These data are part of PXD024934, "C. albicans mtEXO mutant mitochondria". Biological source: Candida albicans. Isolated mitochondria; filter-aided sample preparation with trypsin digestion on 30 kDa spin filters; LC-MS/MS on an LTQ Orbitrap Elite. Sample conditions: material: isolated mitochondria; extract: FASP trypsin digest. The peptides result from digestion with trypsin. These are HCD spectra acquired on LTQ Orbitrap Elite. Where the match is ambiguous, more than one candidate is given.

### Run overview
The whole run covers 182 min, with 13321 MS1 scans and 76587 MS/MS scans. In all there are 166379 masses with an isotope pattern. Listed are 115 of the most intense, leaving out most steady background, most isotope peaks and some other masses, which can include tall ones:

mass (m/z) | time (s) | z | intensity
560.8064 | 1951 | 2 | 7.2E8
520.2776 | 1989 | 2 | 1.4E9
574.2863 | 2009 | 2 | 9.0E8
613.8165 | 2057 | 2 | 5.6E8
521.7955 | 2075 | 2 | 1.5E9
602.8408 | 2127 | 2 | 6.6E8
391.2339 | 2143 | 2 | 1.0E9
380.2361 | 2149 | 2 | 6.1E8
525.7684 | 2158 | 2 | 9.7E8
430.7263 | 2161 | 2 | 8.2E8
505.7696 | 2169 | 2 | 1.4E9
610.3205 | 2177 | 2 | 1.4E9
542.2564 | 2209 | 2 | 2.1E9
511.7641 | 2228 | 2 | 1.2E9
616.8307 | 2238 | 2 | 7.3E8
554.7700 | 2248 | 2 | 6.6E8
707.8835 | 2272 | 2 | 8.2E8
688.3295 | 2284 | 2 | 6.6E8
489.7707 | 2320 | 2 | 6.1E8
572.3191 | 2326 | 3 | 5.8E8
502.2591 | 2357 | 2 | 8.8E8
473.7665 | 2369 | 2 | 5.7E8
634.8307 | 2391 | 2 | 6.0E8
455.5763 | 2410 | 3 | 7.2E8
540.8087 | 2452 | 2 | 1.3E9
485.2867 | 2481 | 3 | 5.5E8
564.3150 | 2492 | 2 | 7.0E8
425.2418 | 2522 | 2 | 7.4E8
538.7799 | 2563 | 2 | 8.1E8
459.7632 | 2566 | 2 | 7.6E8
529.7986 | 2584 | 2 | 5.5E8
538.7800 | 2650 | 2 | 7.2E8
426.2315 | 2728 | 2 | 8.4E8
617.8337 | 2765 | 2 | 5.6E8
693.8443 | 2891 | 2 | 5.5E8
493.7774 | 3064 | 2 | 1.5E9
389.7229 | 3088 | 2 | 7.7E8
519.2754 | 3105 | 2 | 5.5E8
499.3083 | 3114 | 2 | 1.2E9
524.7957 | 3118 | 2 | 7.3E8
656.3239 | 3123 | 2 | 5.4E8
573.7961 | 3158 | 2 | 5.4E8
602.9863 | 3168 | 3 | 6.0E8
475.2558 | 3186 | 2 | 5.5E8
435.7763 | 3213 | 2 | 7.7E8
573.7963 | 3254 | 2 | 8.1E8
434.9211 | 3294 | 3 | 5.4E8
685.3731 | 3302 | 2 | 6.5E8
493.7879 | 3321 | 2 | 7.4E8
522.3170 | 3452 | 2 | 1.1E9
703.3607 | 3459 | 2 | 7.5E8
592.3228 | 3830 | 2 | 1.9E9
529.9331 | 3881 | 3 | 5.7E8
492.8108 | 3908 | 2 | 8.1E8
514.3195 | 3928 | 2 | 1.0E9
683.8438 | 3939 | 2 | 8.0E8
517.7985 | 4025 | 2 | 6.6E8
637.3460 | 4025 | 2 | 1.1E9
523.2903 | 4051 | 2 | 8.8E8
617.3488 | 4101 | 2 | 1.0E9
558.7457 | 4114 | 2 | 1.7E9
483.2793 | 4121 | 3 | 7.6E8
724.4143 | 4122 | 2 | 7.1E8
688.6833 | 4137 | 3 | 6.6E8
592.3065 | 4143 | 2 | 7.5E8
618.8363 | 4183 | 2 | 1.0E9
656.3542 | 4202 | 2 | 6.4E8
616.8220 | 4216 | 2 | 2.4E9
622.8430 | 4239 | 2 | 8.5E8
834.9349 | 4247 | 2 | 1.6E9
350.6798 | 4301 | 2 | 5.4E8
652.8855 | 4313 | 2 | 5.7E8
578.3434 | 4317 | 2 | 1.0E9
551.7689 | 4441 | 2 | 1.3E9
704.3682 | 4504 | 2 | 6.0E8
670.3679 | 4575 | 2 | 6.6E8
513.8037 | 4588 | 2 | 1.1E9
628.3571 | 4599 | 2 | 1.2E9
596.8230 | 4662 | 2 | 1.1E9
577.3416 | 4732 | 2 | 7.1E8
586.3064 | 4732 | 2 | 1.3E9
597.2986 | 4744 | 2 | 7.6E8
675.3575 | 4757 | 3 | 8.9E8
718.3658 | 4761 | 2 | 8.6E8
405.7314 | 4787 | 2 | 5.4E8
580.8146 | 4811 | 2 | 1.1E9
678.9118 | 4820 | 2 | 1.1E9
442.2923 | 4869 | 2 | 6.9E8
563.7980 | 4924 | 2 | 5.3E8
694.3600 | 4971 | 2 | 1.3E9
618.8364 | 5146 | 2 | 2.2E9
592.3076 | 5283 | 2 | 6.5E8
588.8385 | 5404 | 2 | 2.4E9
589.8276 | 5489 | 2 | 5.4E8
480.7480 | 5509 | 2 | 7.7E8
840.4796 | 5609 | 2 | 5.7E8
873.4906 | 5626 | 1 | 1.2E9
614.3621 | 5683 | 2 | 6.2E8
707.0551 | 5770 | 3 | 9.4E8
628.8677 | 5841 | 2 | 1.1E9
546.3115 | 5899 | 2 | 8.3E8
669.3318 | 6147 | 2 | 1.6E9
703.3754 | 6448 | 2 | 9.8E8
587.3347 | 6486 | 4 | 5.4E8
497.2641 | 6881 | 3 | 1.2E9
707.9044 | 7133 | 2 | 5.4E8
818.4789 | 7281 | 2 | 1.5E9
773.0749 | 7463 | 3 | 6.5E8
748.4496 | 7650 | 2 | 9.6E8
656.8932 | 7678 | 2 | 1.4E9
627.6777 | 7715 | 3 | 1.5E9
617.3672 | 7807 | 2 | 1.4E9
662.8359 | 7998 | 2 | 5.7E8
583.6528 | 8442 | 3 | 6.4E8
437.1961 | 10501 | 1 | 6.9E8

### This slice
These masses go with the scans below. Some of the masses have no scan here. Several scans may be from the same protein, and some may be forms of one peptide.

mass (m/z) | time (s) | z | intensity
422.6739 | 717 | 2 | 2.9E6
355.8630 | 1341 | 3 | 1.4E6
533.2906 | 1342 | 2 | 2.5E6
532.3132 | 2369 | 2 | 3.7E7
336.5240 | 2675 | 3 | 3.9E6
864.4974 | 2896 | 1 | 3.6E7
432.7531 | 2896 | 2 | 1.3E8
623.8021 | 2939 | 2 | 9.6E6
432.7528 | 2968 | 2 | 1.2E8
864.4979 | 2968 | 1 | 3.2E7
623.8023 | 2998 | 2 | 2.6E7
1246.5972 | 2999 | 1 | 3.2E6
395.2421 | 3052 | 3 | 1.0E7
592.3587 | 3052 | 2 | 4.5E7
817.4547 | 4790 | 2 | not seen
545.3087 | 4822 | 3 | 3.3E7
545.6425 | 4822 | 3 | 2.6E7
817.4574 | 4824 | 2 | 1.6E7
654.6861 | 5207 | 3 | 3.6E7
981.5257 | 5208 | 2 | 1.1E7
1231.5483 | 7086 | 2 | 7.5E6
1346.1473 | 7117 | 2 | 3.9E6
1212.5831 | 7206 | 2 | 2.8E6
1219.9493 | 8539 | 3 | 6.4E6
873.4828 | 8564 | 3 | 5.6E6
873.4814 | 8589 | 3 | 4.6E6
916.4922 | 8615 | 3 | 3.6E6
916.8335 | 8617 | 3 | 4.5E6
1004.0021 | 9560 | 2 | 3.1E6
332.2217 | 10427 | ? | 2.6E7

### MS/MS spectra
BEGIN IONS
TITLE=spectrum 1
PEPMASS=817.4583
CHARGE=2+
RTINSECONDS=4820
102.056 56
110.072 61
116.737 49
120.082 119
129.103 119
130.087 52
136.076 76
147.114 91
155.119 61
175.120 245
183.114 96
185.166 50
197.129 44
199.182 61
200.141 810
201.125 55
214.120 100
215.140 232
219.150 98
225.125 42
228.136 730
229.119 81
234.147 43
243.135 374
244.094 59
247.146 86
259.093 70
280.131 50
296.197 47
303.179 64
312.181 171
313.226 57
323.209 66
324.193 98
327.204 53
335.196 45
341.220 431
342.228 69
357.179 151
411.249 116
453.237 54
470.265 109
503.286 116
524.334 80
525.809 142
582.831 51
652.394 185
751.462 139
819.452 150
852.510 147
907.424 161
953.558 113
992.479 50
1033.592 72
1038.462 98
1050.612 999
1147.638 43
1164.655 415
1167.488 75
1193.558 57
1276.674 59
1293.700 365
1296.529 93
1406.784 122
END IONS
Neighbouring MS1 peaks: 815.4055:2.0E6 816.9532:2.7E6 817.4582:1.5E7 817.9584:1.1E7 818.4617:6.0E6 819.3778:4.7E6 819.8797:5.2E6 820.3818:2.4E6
Call: NLLENPTTVQLVHR, near certain, 99%
Ion assignments:
102.06 imm. E
110.07 imm. H
175.12 y1
183.11 TV-H2O internal
200.14 a2
201.13 TV internal
215.14 LE-CO internal
225.13 LE-H2O internal
228.14 b2
243.14 LE internal
244.09 EN internal
312.18 y2
313.23 a3
323.21 b3-H2O
324.19 b3-NH3
341.22 b3
357.18 LEN internal
411.25 y3
453.24 b4-NH3
470.27 b4
524.33 y4
525.81 y9(2+)
582.83 y10(2+)
652.39 y5
751.46 y6
852.51 y7
953.56 y8
1033.59 y9-NH3
1050.61 y9
1147.64 y10-NH3
1164.66 y10
1276.67 y11-NH3
1293.70 y11
1406.78 y12

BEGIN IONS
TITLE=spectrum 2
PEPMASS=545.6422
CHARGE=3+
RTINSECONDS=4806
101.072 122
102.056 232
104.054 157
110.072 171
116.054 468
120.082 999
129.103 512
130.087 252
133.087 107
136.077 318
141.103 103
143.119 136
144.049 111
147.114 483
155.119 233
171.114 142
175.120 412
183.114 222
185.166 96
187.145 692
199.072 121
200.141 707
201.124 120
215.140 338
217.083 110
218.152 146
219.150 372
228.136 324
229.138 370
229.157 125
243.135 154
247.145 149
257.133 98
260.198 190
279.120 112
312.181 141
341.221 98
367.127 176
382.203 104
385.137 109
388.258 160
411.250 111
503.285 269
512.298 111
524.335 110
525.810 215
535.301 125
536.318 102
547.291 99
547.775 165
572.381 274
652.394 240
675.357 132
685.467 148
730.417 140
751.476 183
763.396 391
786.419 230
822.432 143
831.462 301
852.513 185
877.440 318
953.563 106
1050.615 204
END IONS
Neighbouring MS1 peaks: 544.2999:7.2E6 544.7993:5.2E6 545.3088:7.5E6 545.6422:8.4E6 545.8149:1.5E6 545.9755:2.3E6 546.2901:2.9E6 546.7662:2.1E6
Call: NLLENPTTVQLVHR picked at isotope +1, near certain, 99%
Ion assignments:
101.07 imm. Q
102.06 imm. E
110.07 imm. H
175.12 y1
200.14 a2
228.14 b2
312.18 y2
341.22 b3
411.25 y3
524.34 y4
525.81 y9(2+)
652.39 y5
852.51 y7
953.56 y8
1050.62 y9

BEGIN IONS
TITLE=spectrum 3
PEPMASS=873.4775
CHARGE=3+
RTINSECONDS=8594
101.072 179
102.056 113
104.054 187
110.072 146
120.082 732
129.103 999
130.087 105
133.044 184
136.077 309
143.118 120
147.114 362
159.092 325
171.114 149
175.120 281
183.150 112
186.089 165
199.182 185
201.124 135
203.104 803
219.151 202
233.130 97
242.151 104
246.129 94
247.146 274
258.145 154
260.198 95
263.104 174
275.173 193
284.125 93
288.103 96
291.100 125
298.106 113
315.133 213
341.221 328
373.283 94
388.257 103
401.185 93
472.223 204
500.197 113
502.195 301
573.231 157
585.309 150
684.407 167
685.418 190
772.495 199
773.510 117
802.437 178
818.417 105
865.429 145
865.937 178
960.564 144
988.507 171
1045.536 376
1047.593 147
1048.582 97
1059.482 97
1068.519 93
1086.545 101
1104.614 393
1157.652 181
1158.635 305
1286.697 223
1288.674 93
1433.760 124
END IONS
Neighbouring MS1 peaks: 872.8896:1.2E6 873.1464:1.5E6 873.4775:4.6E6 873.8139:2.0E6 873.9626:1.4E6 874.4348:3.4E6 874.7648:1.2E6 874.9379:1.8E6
Call: LLKPGEIGLTSMC(+57.02)IGSGMGAASILIK picked at isotope +1, very likely, 90%
Ion assignments:
102.06 imm. E
104.05 imm. M
129.10 y1-H2O
130.09 y1-NH3
133.04 imm. C(cam)
147.11 y1
199.18 a2
260.20 y2
373.28 y3
772.50 y8
960.56 y10
1047.59 y11
1104.61 y12

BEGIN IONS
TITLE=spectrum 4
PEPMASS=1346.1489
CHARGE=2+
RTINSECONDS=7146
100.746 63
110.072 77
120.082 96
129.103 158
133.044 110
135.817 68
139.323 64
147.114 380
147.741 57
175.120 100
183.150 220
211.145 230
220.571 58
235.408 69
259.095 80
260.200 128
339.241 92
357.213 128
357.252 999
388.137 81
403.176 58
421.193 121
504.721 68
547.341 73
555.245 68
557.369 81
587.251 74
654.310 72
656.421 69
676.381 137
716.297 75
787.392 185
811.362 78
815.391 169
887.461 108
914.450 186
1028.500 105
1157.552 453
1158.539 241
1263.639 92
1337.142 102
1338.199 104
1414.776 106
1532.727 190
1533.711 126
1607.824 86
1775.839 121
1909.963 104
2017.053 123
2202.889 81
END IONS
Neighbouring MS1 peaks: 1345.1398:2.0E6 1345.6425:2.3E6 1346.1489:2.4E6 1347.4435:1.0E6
Call: not identified

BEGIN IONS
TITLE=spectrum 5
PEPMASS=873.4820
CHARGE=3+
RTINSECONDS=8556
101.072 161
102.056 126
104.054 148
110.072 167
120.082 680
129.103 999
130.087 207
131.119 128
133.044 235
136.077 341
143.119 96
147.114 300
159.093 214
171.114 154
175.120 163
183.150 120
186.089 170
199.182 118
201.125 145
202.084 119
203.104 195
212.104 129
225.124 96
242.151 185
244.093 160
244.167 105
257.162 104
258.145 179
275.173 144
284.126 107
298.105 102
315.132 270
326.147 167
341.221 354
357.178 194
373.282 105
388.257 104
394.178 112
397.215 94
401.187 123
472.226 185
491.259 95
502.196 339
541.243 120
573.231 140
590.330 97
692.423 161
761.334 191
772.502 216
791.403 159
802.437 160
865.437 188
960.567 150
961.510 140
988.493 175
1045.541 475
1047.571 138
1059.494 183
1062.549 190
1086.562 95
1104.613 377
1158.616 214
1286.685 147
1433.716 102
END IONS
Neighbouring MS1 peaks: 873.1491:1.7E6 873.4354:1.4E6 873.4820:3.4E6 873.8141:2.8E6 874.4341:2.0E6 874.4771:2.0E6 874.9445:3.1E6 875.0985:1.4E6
Call: LLKPGEIGLTSMC(+57.02)IGSGMGAASILIK picked at isotope +1, toss-up, 60%
Ion assignments:
102.06 imm. E
104.05 imm. M
129.10 y1-H2O
130.09 y1-NH3
133.04 imm. C(cam)
147.11 y1
199.18 a2
373.28 y3
772.50 y8
960.57 y10
1047.57 y11
1104.61 y12

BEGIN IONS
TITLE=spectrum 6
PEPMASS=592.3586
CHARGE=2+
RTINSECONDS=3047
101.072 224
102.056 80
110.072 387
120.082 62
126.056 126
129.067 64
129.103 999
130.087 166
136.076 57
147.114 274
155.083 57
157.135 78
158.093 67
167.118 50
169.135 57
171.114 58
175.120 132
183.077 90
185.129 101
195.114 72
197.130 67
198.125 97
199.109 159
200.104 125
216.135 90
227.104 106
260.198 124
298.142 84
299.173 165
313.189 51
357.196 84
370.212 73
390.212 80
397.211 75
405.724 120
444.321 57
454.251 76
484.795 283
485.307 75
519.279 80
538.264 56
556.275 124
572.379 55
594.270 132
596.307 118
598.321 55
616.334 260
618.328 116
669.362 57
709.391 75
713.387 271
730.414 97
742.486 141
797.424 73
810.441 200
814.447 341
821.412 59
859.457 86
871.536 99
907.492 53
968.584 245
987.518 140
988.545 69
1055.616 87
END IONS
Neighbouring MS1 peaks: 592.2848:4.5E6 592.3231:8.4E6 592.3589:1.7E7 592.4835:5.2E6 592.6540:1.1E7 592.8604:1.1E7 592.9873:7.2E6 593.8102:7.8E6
Call: KSPEAVQAILK, near certain, 99%
Ion assignments:
101.07 imm. Q
102.06 imm. E
129.10 y1-H2O
130.09 y1-NH3
147.11 y1
198.13 b2-H2O
199.11 b2-NH3
216.14 b2
260.20 y2
298.14 PEA internal
299.17 AVQ internal
313.19 b3
370.21 AVQA internal
397.21 PEAV internal
444.32 y4
454.25 b9-NH3(2+)
484.80 y9(2+)
572.38 y5
596.31 PEAVQA internal
742.49 y7
871.54 y8
907.49 b9-NH3
968.58 y9
1055.62 y10
Looks chimeric with: APTASQLQAPPPPPSSTK/3 at m/z 592.32, with y5 519.28, b6 556.28, y6 616.33, b7 669.36, y7 713.39, b8 797.42, y8 810.44

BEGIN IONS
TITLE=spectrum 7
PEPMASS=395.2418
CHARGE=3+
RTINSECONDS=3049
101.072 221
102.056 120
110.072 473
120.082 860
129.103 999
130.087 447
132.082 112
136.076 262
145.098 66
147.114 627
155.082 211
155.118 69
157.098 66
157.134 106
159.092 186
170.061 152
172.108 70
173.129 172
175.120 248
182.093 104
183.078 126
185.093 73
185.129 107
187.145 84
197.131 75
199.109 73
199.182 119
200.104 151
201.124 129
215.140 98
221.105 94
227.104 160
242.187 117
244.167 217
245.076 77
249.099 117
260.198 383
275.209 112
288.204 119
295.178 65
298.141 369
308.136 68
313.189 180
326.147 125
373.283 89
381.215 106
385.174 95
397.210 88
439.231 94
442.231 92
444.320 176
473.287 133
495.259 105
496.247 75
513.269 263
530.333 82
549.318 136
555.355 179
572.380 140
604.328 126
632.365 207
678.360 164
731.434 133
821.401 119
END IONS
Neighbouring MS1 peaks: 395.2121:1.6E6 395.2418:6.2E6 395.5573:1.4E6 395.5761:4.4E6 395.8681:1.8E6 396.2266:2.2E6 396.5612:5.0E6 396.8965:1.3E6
Same neutral mass as scan 6, in a different charge state and at about the same time. Shared peaks include that scan's b3, y1, y2, y4 and y5.
Call: KSPEAVQAILK, near certain, 99%
Ion assignments:
101.07 imm. Q
102.06 imm. E
129.10 y1-H2O
130.09 y1-NH3
147.11 y1
157.10 b3(2+)
187.15 y3(2+)
199.11 b2-NH3
242.19 y2-H2O
260.20 y2
295.18 b3-H2O
298.14 PEA internal
313.19 b3
373.28 y3
385.17 SPEA internal
397.21 PEAV internal
442.23 b4
444.32 y4
495.26 b5-H2O
496.25 b5-NH3
513.27 b5
555.36 y5-NH3
572.38 y5

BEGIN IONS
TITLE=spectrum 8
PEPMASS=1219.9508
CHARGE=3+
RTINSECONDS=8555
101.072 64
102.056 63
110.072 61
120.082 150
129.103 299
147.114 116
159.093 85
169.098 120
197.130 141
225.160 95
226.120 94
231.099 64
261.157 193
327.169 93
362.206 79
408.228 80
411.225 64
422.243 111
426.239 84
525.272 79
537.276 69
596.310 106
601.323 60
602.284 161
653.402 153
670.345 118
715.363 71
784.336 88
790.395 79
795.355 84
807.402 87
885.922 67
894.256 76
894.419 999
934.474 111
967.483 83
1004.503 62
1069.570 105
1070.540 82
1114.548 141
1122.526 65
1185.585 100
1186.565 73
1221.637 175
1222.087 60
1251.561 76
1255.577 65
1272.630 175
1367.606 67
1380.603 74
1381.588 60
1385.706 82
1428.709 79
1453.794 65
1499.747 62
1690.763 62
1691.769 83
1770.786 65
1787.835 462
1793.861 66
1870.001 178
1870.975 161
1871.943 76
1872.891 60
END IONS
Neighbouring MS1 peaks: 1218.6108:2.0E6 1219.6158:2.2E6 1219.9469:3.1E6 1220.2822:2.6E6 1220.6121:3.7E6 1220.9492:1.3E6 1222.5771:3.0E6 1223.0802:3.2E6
Call: LTESGLSITEWKPVTGAVPPLNQQEWEEEFNK picked at isotope +1, very likely, 90%
Ion assignments:
101.07 imm. Q
102.06 imm. E
120.08 imm. F
129.10 y1-H2O
147.11 y1
159.09 imm. W
197.13 b2-H2O
261.16 y2
408.23 y3
422.24 PPLN internal
426.24 PVTGA internal
537.28 y4
601.32 b6
670.35 b7-H2O
795.36 y6
894.42 y14(2+)
1428.71 y24(2+)
1690.76 y13
1691.77 y13 isotope
1770.79 y14-NH3
1787.84 y14
1870.00 b18

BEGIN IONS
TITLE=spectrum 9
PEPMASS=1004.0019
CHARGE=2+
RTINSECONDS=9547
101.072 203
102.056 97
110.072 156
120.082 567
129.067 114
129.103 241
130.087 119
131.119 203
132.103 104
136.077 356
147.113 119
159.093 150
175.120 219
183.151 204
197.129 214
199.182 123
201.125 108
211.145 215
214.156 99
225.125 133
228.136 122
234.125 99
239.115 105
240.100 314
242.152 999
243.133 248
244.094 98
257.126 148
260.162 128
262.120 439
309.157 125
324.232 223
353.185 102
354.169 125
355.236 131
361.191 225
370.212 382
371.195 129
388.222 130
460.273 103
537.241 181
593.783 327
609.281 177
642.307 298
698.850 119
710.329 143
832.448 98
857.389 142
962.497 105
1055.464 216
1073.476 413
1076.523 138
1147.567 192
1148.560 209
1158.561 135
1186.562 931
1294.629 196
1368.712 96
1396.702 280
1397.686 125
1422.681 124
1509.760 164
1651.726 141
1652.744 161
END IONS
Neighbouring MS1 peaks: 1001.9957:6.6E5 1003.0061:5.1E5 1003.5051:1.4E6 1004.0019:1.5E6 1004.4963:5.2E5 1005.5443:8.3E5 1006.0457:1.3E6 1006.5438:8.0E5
Call: none found

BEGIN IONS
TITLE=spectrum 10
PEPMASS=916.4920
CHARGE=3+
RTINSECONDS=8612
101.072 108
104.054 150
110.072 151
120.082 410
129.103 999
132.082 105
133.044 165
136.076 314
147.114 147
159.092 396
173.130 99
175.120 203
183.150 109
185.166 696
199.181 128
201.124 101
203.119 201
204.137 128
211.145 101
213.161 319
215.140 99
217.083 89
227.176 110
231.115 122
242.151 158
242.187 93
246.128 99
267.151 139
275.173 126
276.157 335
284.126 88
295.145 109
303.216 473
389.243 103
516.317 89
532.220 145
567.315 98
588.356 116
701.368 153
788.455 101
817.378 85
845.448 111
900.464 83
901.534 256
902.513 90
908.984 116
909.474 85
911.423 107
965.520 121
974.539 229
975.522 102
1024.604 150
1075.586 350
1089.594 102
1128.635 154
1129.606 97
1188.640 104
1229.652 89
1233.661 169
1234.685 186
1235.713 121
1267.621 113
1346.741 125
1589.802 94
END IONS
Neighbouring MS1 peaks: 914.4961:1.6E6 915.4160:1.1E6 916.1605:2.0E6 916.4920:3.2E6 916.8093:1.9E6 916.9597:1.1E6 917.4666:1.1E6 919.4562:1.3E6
Call: LLKPGEIGLTSMC(+57.02)IGSGMGAASILIKE picked at isotope +1, very likely, 90%
Ion assignments:
104.05 imm. M
133.04 imm. C(cam)
199.18 a2
227.18 b2
276.16 y2
389.24 y3
901.53 y9
1089.59 y11
1233.66 y13
1346.74 y14

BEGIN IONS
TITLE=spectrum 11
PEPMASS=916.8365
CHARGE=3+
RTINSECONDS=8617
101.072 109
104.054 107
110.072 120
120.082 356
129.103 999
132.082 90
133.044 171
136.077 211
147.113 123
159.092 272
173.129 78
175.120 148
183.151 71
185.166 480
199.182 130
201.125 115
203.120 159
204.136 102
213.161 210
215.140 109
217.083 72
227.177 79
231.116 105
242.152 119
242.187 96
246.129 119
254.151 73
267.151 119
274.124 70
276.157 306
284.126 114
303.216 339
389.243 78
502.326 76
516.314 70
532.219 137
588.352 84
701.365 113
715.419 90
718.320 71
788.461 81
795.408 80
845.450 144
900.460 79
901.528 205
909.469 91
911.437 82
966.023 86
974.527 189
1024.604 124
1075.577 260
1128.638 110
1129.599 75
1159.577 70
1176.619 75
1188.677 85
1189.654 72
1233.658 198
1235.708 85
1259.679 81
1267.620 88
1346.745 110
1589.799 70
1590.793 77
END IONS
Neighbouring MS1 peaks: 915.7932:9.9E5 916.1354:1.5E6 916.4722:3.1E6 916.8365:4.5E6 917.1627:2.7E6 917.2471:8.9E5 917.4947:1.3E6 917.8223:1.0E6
Call: LLKPGEIGLTSMC(+57.02)IGSGMGAASILIKE picked at isotope +2, very likely, 90%
Ion assignments:
104.05 imm. M
133.04 imm. C(cam)
199.18 a2
227.18 b2
276.16 y2
389.24 y3
502.33 y4
1233.66 y13
1346.75 y14

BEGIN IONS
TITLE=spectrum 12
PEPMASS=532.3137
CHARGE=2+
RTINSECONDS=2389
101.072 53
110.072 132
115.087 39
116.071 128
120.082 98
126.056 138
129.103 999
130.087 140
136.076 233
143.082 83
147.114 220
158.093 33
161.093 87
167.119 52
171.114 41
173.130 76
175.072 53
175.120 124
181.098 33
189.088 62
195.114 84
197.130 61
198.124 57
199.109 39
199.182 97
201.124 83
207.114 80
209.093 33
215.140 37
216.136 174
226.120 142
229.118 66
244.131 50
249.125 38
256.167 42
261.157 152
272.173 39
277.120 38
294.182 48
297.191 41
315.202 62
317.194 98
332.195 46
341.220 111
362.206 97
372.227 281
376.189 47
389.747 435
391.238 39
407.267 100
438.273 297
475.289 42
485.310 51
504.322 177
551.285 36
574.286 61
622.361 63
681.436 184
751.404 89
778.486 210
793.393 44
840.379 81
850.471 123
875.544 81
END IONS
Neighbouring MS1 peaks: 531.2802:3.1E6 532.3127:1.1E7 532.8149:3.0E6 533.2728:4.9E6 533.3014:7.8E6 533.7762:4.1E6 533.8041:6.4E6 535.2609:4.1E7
Call: STPPPVIPQK, near certain, 99%
Ion assignments:
101.07 imm. Q
129.10 y1-H2O
130.09 y1-NH3
147.11 y1
161.09 a2
189.09 b2
294.18 PPV internal
341.22 y6(2+)
372.23 y3
389.75 y7(2+)
391.24 PPPV internal
407.27 PPVI internal
438.27 y8(2+)
485.31 y4
504.32 PPPVI internal
681.44 y6
778.49 y7
875.54 y8
Looks chimeric with: SKVEFLTNK/2 at m/z 533.30, with b2 216.14, y2 261.16, b3 315.20, y3 362.21, y4 475.29, y5 622.36, y6 751.40, y7 850.47

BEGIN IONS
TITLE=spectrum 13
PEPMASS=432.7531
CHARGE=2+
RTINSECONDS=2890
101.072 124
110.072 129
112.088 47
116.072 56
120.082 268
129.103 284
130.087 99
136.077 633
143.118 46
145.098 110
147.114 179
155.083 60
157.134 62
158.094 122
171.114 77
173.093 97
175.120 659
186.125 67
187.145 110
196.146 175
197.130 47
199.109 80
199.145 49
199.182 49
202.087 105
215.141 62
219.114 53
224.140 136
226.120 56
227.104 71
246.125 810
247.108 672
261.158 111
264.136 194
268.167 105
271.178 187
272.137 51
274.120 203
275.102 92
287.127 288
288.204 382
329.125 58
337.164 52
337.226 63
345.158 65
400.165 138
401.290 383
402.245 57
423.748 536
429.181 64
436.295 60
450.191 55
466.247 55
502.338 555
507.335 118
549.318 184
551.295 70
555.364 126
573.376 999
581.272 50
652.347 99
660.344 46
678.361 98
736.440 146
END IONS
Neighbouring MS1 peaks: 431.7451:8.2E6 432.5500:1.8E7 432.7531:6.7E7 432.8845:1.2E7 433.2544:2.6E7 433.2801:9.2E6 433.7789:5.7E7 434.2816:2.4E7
Call: QYATILR, near certain, 99%
Ion assignments:
101.07 a1
112.09 imm. R-NH3
136.08 imm. Y
145.10 AT-CO internal
155.08 AT-H2O internal
158.09 y1-NH3
173.09 AT internal
175.12 y1
187.15 TI-CO internal
197.13 TI-H2O internal
215.14 TI internal
264.14 a2
271.18 y2-NH3
274.12 b2-H2O
275.10 b2-NH3
288.20 y2
345.16 b3-H2O
401.29 y3
423.75 prec-H2O(2+)
502.34 y4
555.36 y5-H2O
573.38 y5
736.44 y6

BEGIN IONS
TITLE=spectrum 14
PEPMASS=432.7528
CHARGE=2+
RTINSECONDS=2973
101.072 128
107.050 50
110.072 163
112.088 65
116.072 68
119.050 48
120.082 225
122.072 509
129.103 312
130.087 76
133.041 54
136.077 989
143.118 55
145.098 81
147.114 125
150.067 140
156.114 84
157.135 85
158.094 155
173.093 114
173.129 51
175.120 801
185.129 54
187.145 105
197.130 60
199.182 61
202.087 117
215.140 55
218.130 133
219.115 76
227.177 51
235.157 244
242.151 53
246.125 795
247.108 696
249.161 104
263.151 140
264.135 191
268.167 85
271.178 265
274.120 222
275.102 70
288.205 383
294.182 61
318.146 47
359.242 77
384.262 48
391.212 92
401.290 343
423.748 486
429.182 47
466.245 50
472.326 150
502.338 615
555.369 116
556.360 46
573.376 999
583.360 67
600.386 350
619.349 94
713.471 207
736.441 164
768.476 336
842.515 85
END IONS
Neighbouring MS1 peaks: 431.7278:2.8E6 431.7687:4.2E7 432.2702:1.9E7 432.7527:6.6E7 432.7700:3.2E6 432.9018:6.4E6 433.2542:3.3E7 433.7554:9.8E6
Same precursor as scan 13. Shared peaks include scan 13's y1, y2, y3, y4, y5 and y6.
Call: QYATILR, near certain, 99%
Ion assignments:
101.07 a1
112.09 imm. R-NH3
136.08 imm. Y
145.10 AT-CO internal
158.09 y1-NH3
173.09 AT internal
175.12 y1
187.15 TI-CO internal
197.13 TI-H2O internal
199.18 IL-CO internal
215.14 TI internal
227.18 IL internal
264.14 a2
271.18 y2-NH3
274.12 b2-H2O
275.10 b2-NH3
288.21 y2
384.26 y3-NH3
401.29 y3
423.75 prec-H2O(2+)
502.34 y4
555.37 y5-H2O
573.38 y5
736.44 y6

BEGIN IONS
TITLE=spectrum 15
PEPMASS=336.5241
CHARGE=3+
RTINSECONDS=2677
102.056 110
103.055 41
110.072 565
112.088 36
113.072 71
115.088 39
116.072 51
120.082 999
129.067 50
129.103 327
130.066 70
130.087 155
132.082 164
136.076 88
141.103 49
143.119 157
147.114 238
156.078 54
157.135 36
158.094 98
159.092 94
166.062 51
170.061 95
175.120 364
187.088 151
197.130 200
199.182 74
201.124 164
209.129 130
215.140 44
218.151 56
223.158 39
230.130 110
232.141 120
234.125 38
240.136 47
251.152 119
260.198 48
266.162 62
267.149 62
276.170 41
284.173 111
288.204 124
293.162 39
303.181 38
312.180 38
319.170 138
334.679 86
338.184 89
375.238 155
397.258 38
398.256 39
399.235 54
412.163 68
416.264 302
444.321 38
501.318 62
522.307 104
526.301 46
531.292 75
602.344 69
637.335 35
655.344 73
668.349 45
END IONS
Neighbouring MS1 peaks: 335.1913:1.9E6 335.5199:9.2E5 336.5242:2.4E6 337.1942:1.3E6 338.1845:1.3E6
Call: no peptide assigned

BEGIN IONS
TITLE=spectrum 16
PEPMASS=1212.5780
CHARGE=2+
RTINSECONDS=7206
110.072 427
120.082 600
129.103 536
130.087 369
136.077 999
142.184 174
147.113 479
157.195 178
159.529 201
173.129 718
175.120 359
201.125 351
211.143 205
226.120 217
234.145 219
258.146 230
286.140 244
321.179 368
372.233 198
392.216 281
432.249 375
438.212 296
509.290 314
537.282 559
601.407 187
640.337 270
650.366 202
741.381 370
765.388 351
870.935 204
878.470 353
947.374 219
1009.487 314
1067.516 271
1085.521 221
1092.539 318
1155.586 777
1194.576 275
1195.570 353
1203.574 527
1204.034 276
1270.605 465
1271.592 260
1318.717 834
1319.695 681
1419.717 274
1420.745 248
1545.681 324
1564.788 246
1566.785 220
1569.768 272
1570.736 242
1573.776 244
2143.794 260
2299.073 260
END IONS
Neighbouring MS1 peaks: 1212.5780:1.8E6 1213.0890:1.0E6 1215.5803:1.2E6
Call: not identified

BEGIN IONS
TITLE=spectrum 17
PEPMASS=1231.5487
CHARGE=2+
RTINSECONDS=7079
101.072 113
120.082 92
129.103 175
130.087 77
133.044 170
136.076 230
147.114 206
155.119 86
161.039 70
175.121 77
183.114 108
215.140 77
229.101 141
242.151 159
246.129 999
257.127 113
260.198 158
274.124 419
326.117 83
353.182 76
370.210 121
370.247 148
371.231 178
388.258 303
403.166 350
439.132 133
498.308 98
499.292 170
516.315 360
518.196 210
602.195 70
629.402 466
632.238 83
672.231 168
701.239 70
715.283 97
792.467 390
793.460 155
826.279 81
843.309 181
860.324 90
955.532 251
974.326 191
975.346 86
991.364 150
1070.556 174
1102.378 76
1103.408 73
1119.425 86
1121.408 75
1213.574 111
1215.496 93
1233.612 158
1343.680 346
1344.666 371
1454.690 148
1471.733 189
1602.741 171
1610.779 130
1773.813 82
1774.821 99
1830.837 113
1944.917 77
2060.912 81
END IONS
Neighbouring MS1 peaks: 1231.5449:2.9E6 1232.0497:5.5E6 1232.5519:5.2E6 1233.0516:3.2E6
Call: C(+57.02)LEDNGGNMQIC(+57.02)DYYLQQLK, near certain, 99%
Ion assignments:
101.07 imm. Q
129.10 y1-H2O
130.09 y1-NH3
133.04 a1
136.08 imm. Y
147.11 y1
242.15 QI internal
246.13 a2
257.13 QQ internal
260.20 y2
274.12 b2
370.21 LQQ internal
370.25 y3-H2O
371.23 y3-NH3
388.26 y3
403.17 b3
439.13 C(+57.02)DY internal
498.31 y4-H2O
499.29 y4-NH3
516.32 y4
518.20 b4
602.20 C(+57.02)DYY internal
629.40 y5
632.24 b5
672.23 b6-NH3
792.47 y6
843.31 b8-NH3
860.32 b8
955.53 y7
991.36 b9
1070.56 y8
1119.43 b10
1213.57 y9-NH3
1215.50 b11-NH3
1343.68 y10
1454.69 y11-NH3
1471.73 y11
1944.92 y16

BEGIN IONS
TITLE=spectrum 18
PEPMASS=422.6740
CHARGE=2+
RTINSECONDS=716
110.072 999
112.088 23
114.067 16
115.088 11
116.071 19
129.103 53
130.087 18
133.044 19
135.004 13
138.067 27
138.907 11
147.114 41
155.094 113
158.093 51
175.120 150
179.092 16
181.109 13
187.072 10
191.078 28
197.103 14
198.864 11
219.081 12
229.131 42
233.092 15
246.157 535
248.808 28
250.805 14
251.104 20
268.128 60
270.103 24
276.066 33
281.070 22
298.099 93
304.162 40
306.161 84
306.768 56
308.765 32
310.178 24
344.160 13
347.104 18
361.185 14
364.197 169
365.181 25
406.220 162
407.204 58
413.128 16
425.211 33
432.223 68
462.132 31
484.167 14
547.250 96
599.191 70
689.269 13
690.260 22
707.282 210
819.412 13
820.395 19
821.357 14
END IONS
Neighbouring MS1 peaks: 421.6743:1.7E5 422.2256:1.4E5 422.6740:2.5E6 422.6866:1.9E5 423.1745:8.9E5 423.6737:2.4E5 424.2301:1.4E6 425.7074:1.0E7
Call: HC(+57.02)DADAR, near certain, 99%
Ion assignments:
110.07 imm. H
112.09 imm. R-NH3
133.04 imm. C(cam)
158.09 y1-NH3
175.12 y1
187.07 DA internal
229.13 y2-NH3
246.16 y2
270.10 a2
276.07 C(+57.02)D internal
298.10 b2
344.16 y3-NH3
347.10 C(+57.02)DA internal
361.19 y3
413.13 b3
432.22 y4
462.13 C(+57.02)DAD internal
484.17 b4
547.25 y5
599.19 b5
689.27 y6-H2O
690.26 y6-NH3
707.28 y6

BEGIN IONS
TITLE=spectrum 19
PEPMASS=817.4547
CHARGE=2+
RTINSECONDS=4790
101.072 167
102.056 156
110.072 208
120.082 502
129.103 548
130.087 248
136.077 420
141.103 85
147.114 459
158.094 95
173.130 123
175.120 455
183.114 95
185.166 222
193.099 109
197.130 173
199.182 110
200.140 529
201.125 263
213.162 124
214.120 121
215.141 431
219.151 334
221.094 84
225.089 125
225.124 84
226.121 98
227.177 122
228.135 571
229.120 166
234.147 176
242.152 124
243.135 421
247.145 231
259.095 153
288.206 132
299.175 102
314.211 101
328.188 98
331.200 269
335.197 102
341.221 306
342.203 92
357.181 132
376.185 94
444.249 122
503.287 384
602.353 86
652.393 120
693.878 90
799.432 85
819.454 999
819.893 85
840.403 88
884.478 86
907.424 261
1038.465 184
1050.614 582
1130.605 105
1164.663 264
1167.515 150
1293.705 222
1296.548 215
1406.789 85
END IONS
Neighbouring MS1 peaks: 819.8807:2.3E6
Same precursor as scan 1. The peaks in common include that scan's b2, b3, y1, y5, y9, y10, y11 and y12.
Call: NLLENPTTVQLVHR, very likely, 90%
Ion assignments:
101.07 imm. Q
102.06 imm. E
110.07 imm. H
158.09 y1-NH3
175.12 y1
200.14 a2
228.14 b2
341.22 b3
357.18 LEN internal
652.39 y5
1050.61 y9
1164.66 y10
1293.71 y11
1406.79 y12

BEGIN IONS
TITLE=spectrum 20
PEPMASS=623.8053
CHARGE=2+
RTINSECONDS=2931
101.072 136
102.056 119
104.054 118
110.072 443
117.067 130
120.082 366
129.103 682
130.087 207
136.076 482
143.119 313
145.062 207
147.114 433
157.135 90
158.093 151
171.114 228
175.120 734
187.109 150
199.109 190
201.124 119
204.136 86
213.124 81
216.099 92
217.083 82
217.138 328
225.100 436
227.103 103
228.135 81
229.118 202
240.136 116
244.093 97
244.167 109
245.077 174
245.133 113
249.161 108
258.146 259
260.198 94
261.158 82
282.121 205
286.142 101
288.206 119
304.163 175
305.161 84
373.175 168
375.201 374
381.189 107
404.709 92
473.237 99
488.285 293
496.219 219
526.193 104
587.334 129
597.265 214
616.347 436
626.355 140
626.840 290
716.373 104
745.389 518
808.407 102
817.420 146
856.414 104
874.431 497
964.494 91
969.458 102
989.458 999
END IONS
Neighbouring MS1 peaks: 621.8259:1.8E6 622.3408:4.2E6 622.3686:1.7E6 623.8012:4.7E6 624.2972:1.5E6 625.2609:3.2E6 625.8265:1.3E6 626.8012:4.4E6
Call: SGLDEEQLAER, near certain, 99%
Ion assignments:
101.07 imm. Q
102.06 imm. E
117.07 a2
145.06 b2
158.09 y1-NH3
175.12 y1
240.14 b3-H2O
258.15 b3
286.14 GLD internal
304.16 y2
373.18 b4
375.20 y3
488.29 y4
616.35 y5
745.39 y6
856.41 y7-H2O
874.43 y7
989.46 y8

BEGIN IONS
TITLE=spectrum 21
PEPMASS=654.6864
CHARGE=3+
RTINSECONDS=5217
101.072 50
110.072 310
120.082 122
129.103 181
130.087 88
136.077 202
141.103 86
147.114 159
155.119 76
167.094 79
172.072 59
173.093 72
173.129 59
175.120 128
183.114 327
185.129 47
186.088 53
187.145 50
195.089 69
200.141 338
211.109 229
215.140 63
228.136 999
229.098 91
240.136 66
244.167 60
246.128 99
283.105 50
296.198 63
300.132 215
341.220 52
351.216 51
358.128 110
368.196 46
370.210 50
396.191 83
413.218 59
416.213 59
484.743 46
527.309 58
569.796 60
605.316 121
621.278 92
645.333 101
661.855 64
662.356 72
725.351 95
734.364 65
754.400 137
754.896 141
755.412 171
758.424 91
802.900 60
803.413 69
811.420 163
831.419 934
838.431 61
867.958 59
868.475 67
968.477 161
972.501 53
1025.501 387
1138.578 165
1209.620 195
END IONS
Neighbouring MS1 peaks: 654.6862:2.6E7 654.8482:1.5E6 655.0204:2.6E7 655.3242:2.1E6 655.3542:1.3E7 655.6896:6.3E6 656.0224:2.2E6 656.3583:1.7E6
Call: LNINGGAIALGHPLGC(+57.02)TGAR, near certain, 99%
Ion assignments:
110.07 imm. H
167.09 GH-CO internal
172.07 NG internal
175.12 y1
185.13 AI internal
186.09 GGA internal
195.09 GH internal
200.14 a2
211.11 b2-NH3
228.14 b2
300.13 NGGA internal
341.22 b3
416.21 y8(2+)
484.74 y9(2+)
569.80 y11(2+)
605.32 y12(2+)
621.28 y6
661.86 y13(2+)
662.36 y13(2+) isotope
734.36 y7
754.40 y16(2+)
754.90 y16(2+) isotope
802.90 y17-NH3(2+)
811.42 y17(2+)
831.42 y8
867.96 y18(2+)
968.48 y9
1025.50 y10
1138.58 y11
1209.62 y12

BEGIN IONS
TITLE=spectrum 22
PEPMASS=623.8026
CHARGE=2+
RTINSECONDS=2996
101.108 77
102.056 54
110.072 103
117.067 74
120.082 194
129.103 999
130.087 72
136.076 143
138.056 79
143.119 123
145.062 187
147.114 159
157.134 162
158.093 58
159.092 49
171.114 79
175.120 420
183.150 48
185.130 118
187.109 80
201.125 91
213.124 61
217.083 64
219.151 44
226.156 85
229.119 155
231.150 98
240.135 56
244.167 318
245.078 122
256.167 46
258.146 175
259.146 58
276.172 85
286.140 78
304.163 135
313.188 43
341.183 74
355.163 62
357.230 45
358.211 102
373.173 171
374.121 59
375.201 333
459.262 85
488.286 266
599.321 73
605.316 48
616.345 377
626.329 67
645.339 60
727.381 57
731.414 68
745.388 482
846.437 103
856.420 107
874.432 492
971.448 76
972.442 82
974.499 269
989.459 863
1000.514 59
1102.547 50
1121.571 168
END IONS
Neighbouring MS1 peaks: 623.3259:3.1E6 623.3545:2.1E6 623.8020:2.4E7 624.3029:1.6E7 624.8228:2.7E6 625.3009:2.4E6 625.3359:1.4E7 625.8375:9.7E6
Same precursor as scan 20. Shared peaks include that scan's y1, y2, y3, y4, y5, y6, y7 and y8.
Call: SGLDEEQLAER, near certain, 99%
Ion assignments:
102.06 imm. E
117.07 a2
143.12 GL-CO internal
145.06 b2
157.13 LA-CO internal
158.09 y1-NH3
171.11 GL internal
175.12 y1
185.13 LA internal
201.13 LD-CO internal
217.08 DE-CO internal
229.12 LD internal
240.14 b3-H2O
245.08 DE internal
258.15 b3
286.14 GLD internal
304.16 y2
313.19 QLA internal
355.16 b4-H2O
373.17 b4
374.12 DEE internal
375.20 y3
488.29 y4
599.32 y5-NH3
616.35 y5
727.38 y6-H2O
745.39 y6
856.42 y7-H2O
874.43 y7
971.45 y8-H2O
989.46 y8
1102.55 y9

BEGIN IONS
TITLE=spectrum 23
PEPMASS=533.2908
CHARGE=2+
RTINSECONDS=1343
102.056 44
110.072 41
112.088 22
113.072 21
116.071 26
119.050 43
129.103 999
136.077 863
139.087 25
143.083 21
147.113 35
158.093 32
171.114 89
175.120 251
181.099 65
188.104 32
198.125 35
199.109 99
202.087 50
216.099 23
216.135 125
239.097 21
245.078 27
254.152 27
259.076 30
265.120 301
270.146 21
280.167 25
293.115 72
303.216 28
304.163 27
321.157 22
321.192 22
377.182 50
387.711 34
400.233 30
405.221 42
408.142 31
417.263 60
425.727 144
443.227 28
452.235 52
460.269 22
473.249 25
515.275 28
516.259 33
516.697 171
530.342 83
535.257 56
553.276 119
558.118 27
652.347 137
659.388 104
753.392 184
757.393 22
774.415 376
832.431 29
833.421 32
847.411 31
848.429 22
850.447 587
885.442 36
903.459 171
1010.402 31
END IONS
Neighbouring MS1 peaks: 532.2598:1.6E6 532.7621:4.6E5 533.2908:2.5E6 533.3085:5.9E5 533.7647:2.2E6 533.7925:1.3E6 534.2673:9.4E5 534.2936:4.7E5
Call: SKPTVSQYR, near certain, 99%
Ion assignments:
112.09 imm. R-NH3
136.08 imm. Y
158.09 y1-NH3
175.12 y1
188.10 SQ-CO internal
198.13 b2-H2O
199.11 b2-NH3
216.10 SQ internal
216.14 b2
321.16 y2-NH3
425.73 y7(2+)
553.28 y4
652.35 y5
753.39 y6
832.43 y7-H2O
833.42 y7-NH3
850.45 y7

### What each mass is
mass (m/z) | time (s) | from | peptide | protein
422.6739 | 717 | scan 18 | HC(+57.02)DADAR | Mic17p (Q59WV9)
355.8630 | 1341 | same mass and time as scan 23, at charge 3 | SKPTVSQYR | COX15
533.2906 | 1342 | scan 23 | SKPTVSQYR | COX15
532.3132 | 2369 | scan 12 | STPPPVIPQK | COX15
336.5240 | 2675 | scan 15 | not assigned | -
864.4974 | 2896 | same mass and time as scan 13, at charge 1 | QYATILR | POT1
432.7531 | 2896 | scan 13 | QYATILR | POT1
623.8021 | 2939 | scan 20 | SGLDEEQLAER | COX15
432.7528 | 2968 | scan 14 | QYATILR | POT1
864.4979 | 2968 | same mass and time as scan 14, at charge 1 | QYATILR | POT1
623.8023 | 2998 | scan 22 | SGLDEEQLAER | COX15
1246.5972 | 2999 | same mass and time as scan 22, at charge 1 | SGLDEEQLAER | COX15
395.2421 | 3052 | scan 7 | KSPEAVQAILK | COX15
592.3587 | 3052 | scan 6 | KSPEAVQAILK | COX15
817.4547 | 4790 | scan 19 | NLLENPTTVQLVHR | COX15
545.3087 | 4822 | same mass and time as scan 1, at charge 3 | NLLENPTTVQLVHR | COX15
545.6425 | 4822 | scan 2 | NLLENPTTVQLVHR picked at isotope +1 | COX15
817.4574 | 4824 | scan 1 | NLLENPTTVQLVHR | COX15
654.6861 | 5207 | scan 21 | LNINGGAIALGHPLGC(+57.02)TGAR | POT1
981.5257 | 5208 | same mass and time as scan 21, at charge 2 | LNINGGAIALGHPLGC(+57.02)TGAR | POT1
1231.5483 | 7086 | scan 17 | C(+57.02)LEDNGGNMQIC(+57.02)DYYLQQLK | Mic17p (Q59WV9)
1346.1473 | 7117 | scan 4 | not assigned | -
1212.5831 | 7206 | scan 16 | not assigned | -
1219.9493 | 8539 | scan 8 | LTESGLSITEWKPVTGAVPPLNQQEWEEEFNK picked at isotope +1 | COX15
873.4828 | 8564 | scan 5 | LLKPGEIGLTSMC(+57.02)IGSGMGAASILIK picked at isotope +1 (uncertain) | POT1, if the peptide is right
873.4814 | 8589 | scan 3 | LLKPGEIGLTSMC(+57.02)IGSGMGAASILIK picked at isotope +1 | POT1
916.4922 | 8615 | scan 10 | LLKPGEIGLTSMC(+57.02)IGSGMGAASILIKE picked at isotope +1 | POT1
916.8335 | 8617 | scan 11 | LLKPGEIGLTSMC(+57.02)IGSGMGAASILIKE picked at isotope +2 | POT1
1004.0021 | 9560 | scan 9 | not assigned | -
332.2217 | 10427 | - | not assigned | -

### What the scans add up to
- Scans 1, 2, 6, 7, 8, 12, 19, 20, 22 and 23: 6 peptides of Cox15p (COX15, A0A1D8PPE8). These scans cover residues 77-86, 111-142, 223-233, 235-243, 277-287 and 362-375 of its 479 residues.
- Scans 3, 10, 11, 13, 14 and 21: 4 peptides of acetyl-CoA C-acyltransferase (POT1, A0A1D8PRL6). These scans cover residues 355-408 of its 408 residues. Scan 5 may belong here too.
- Scans 17 and 18: 2 peptides of Mic17p (CAALFM_C600920WA, Q59WV9). These scans cover residues 112-118 and 123-142 of its 151 residues.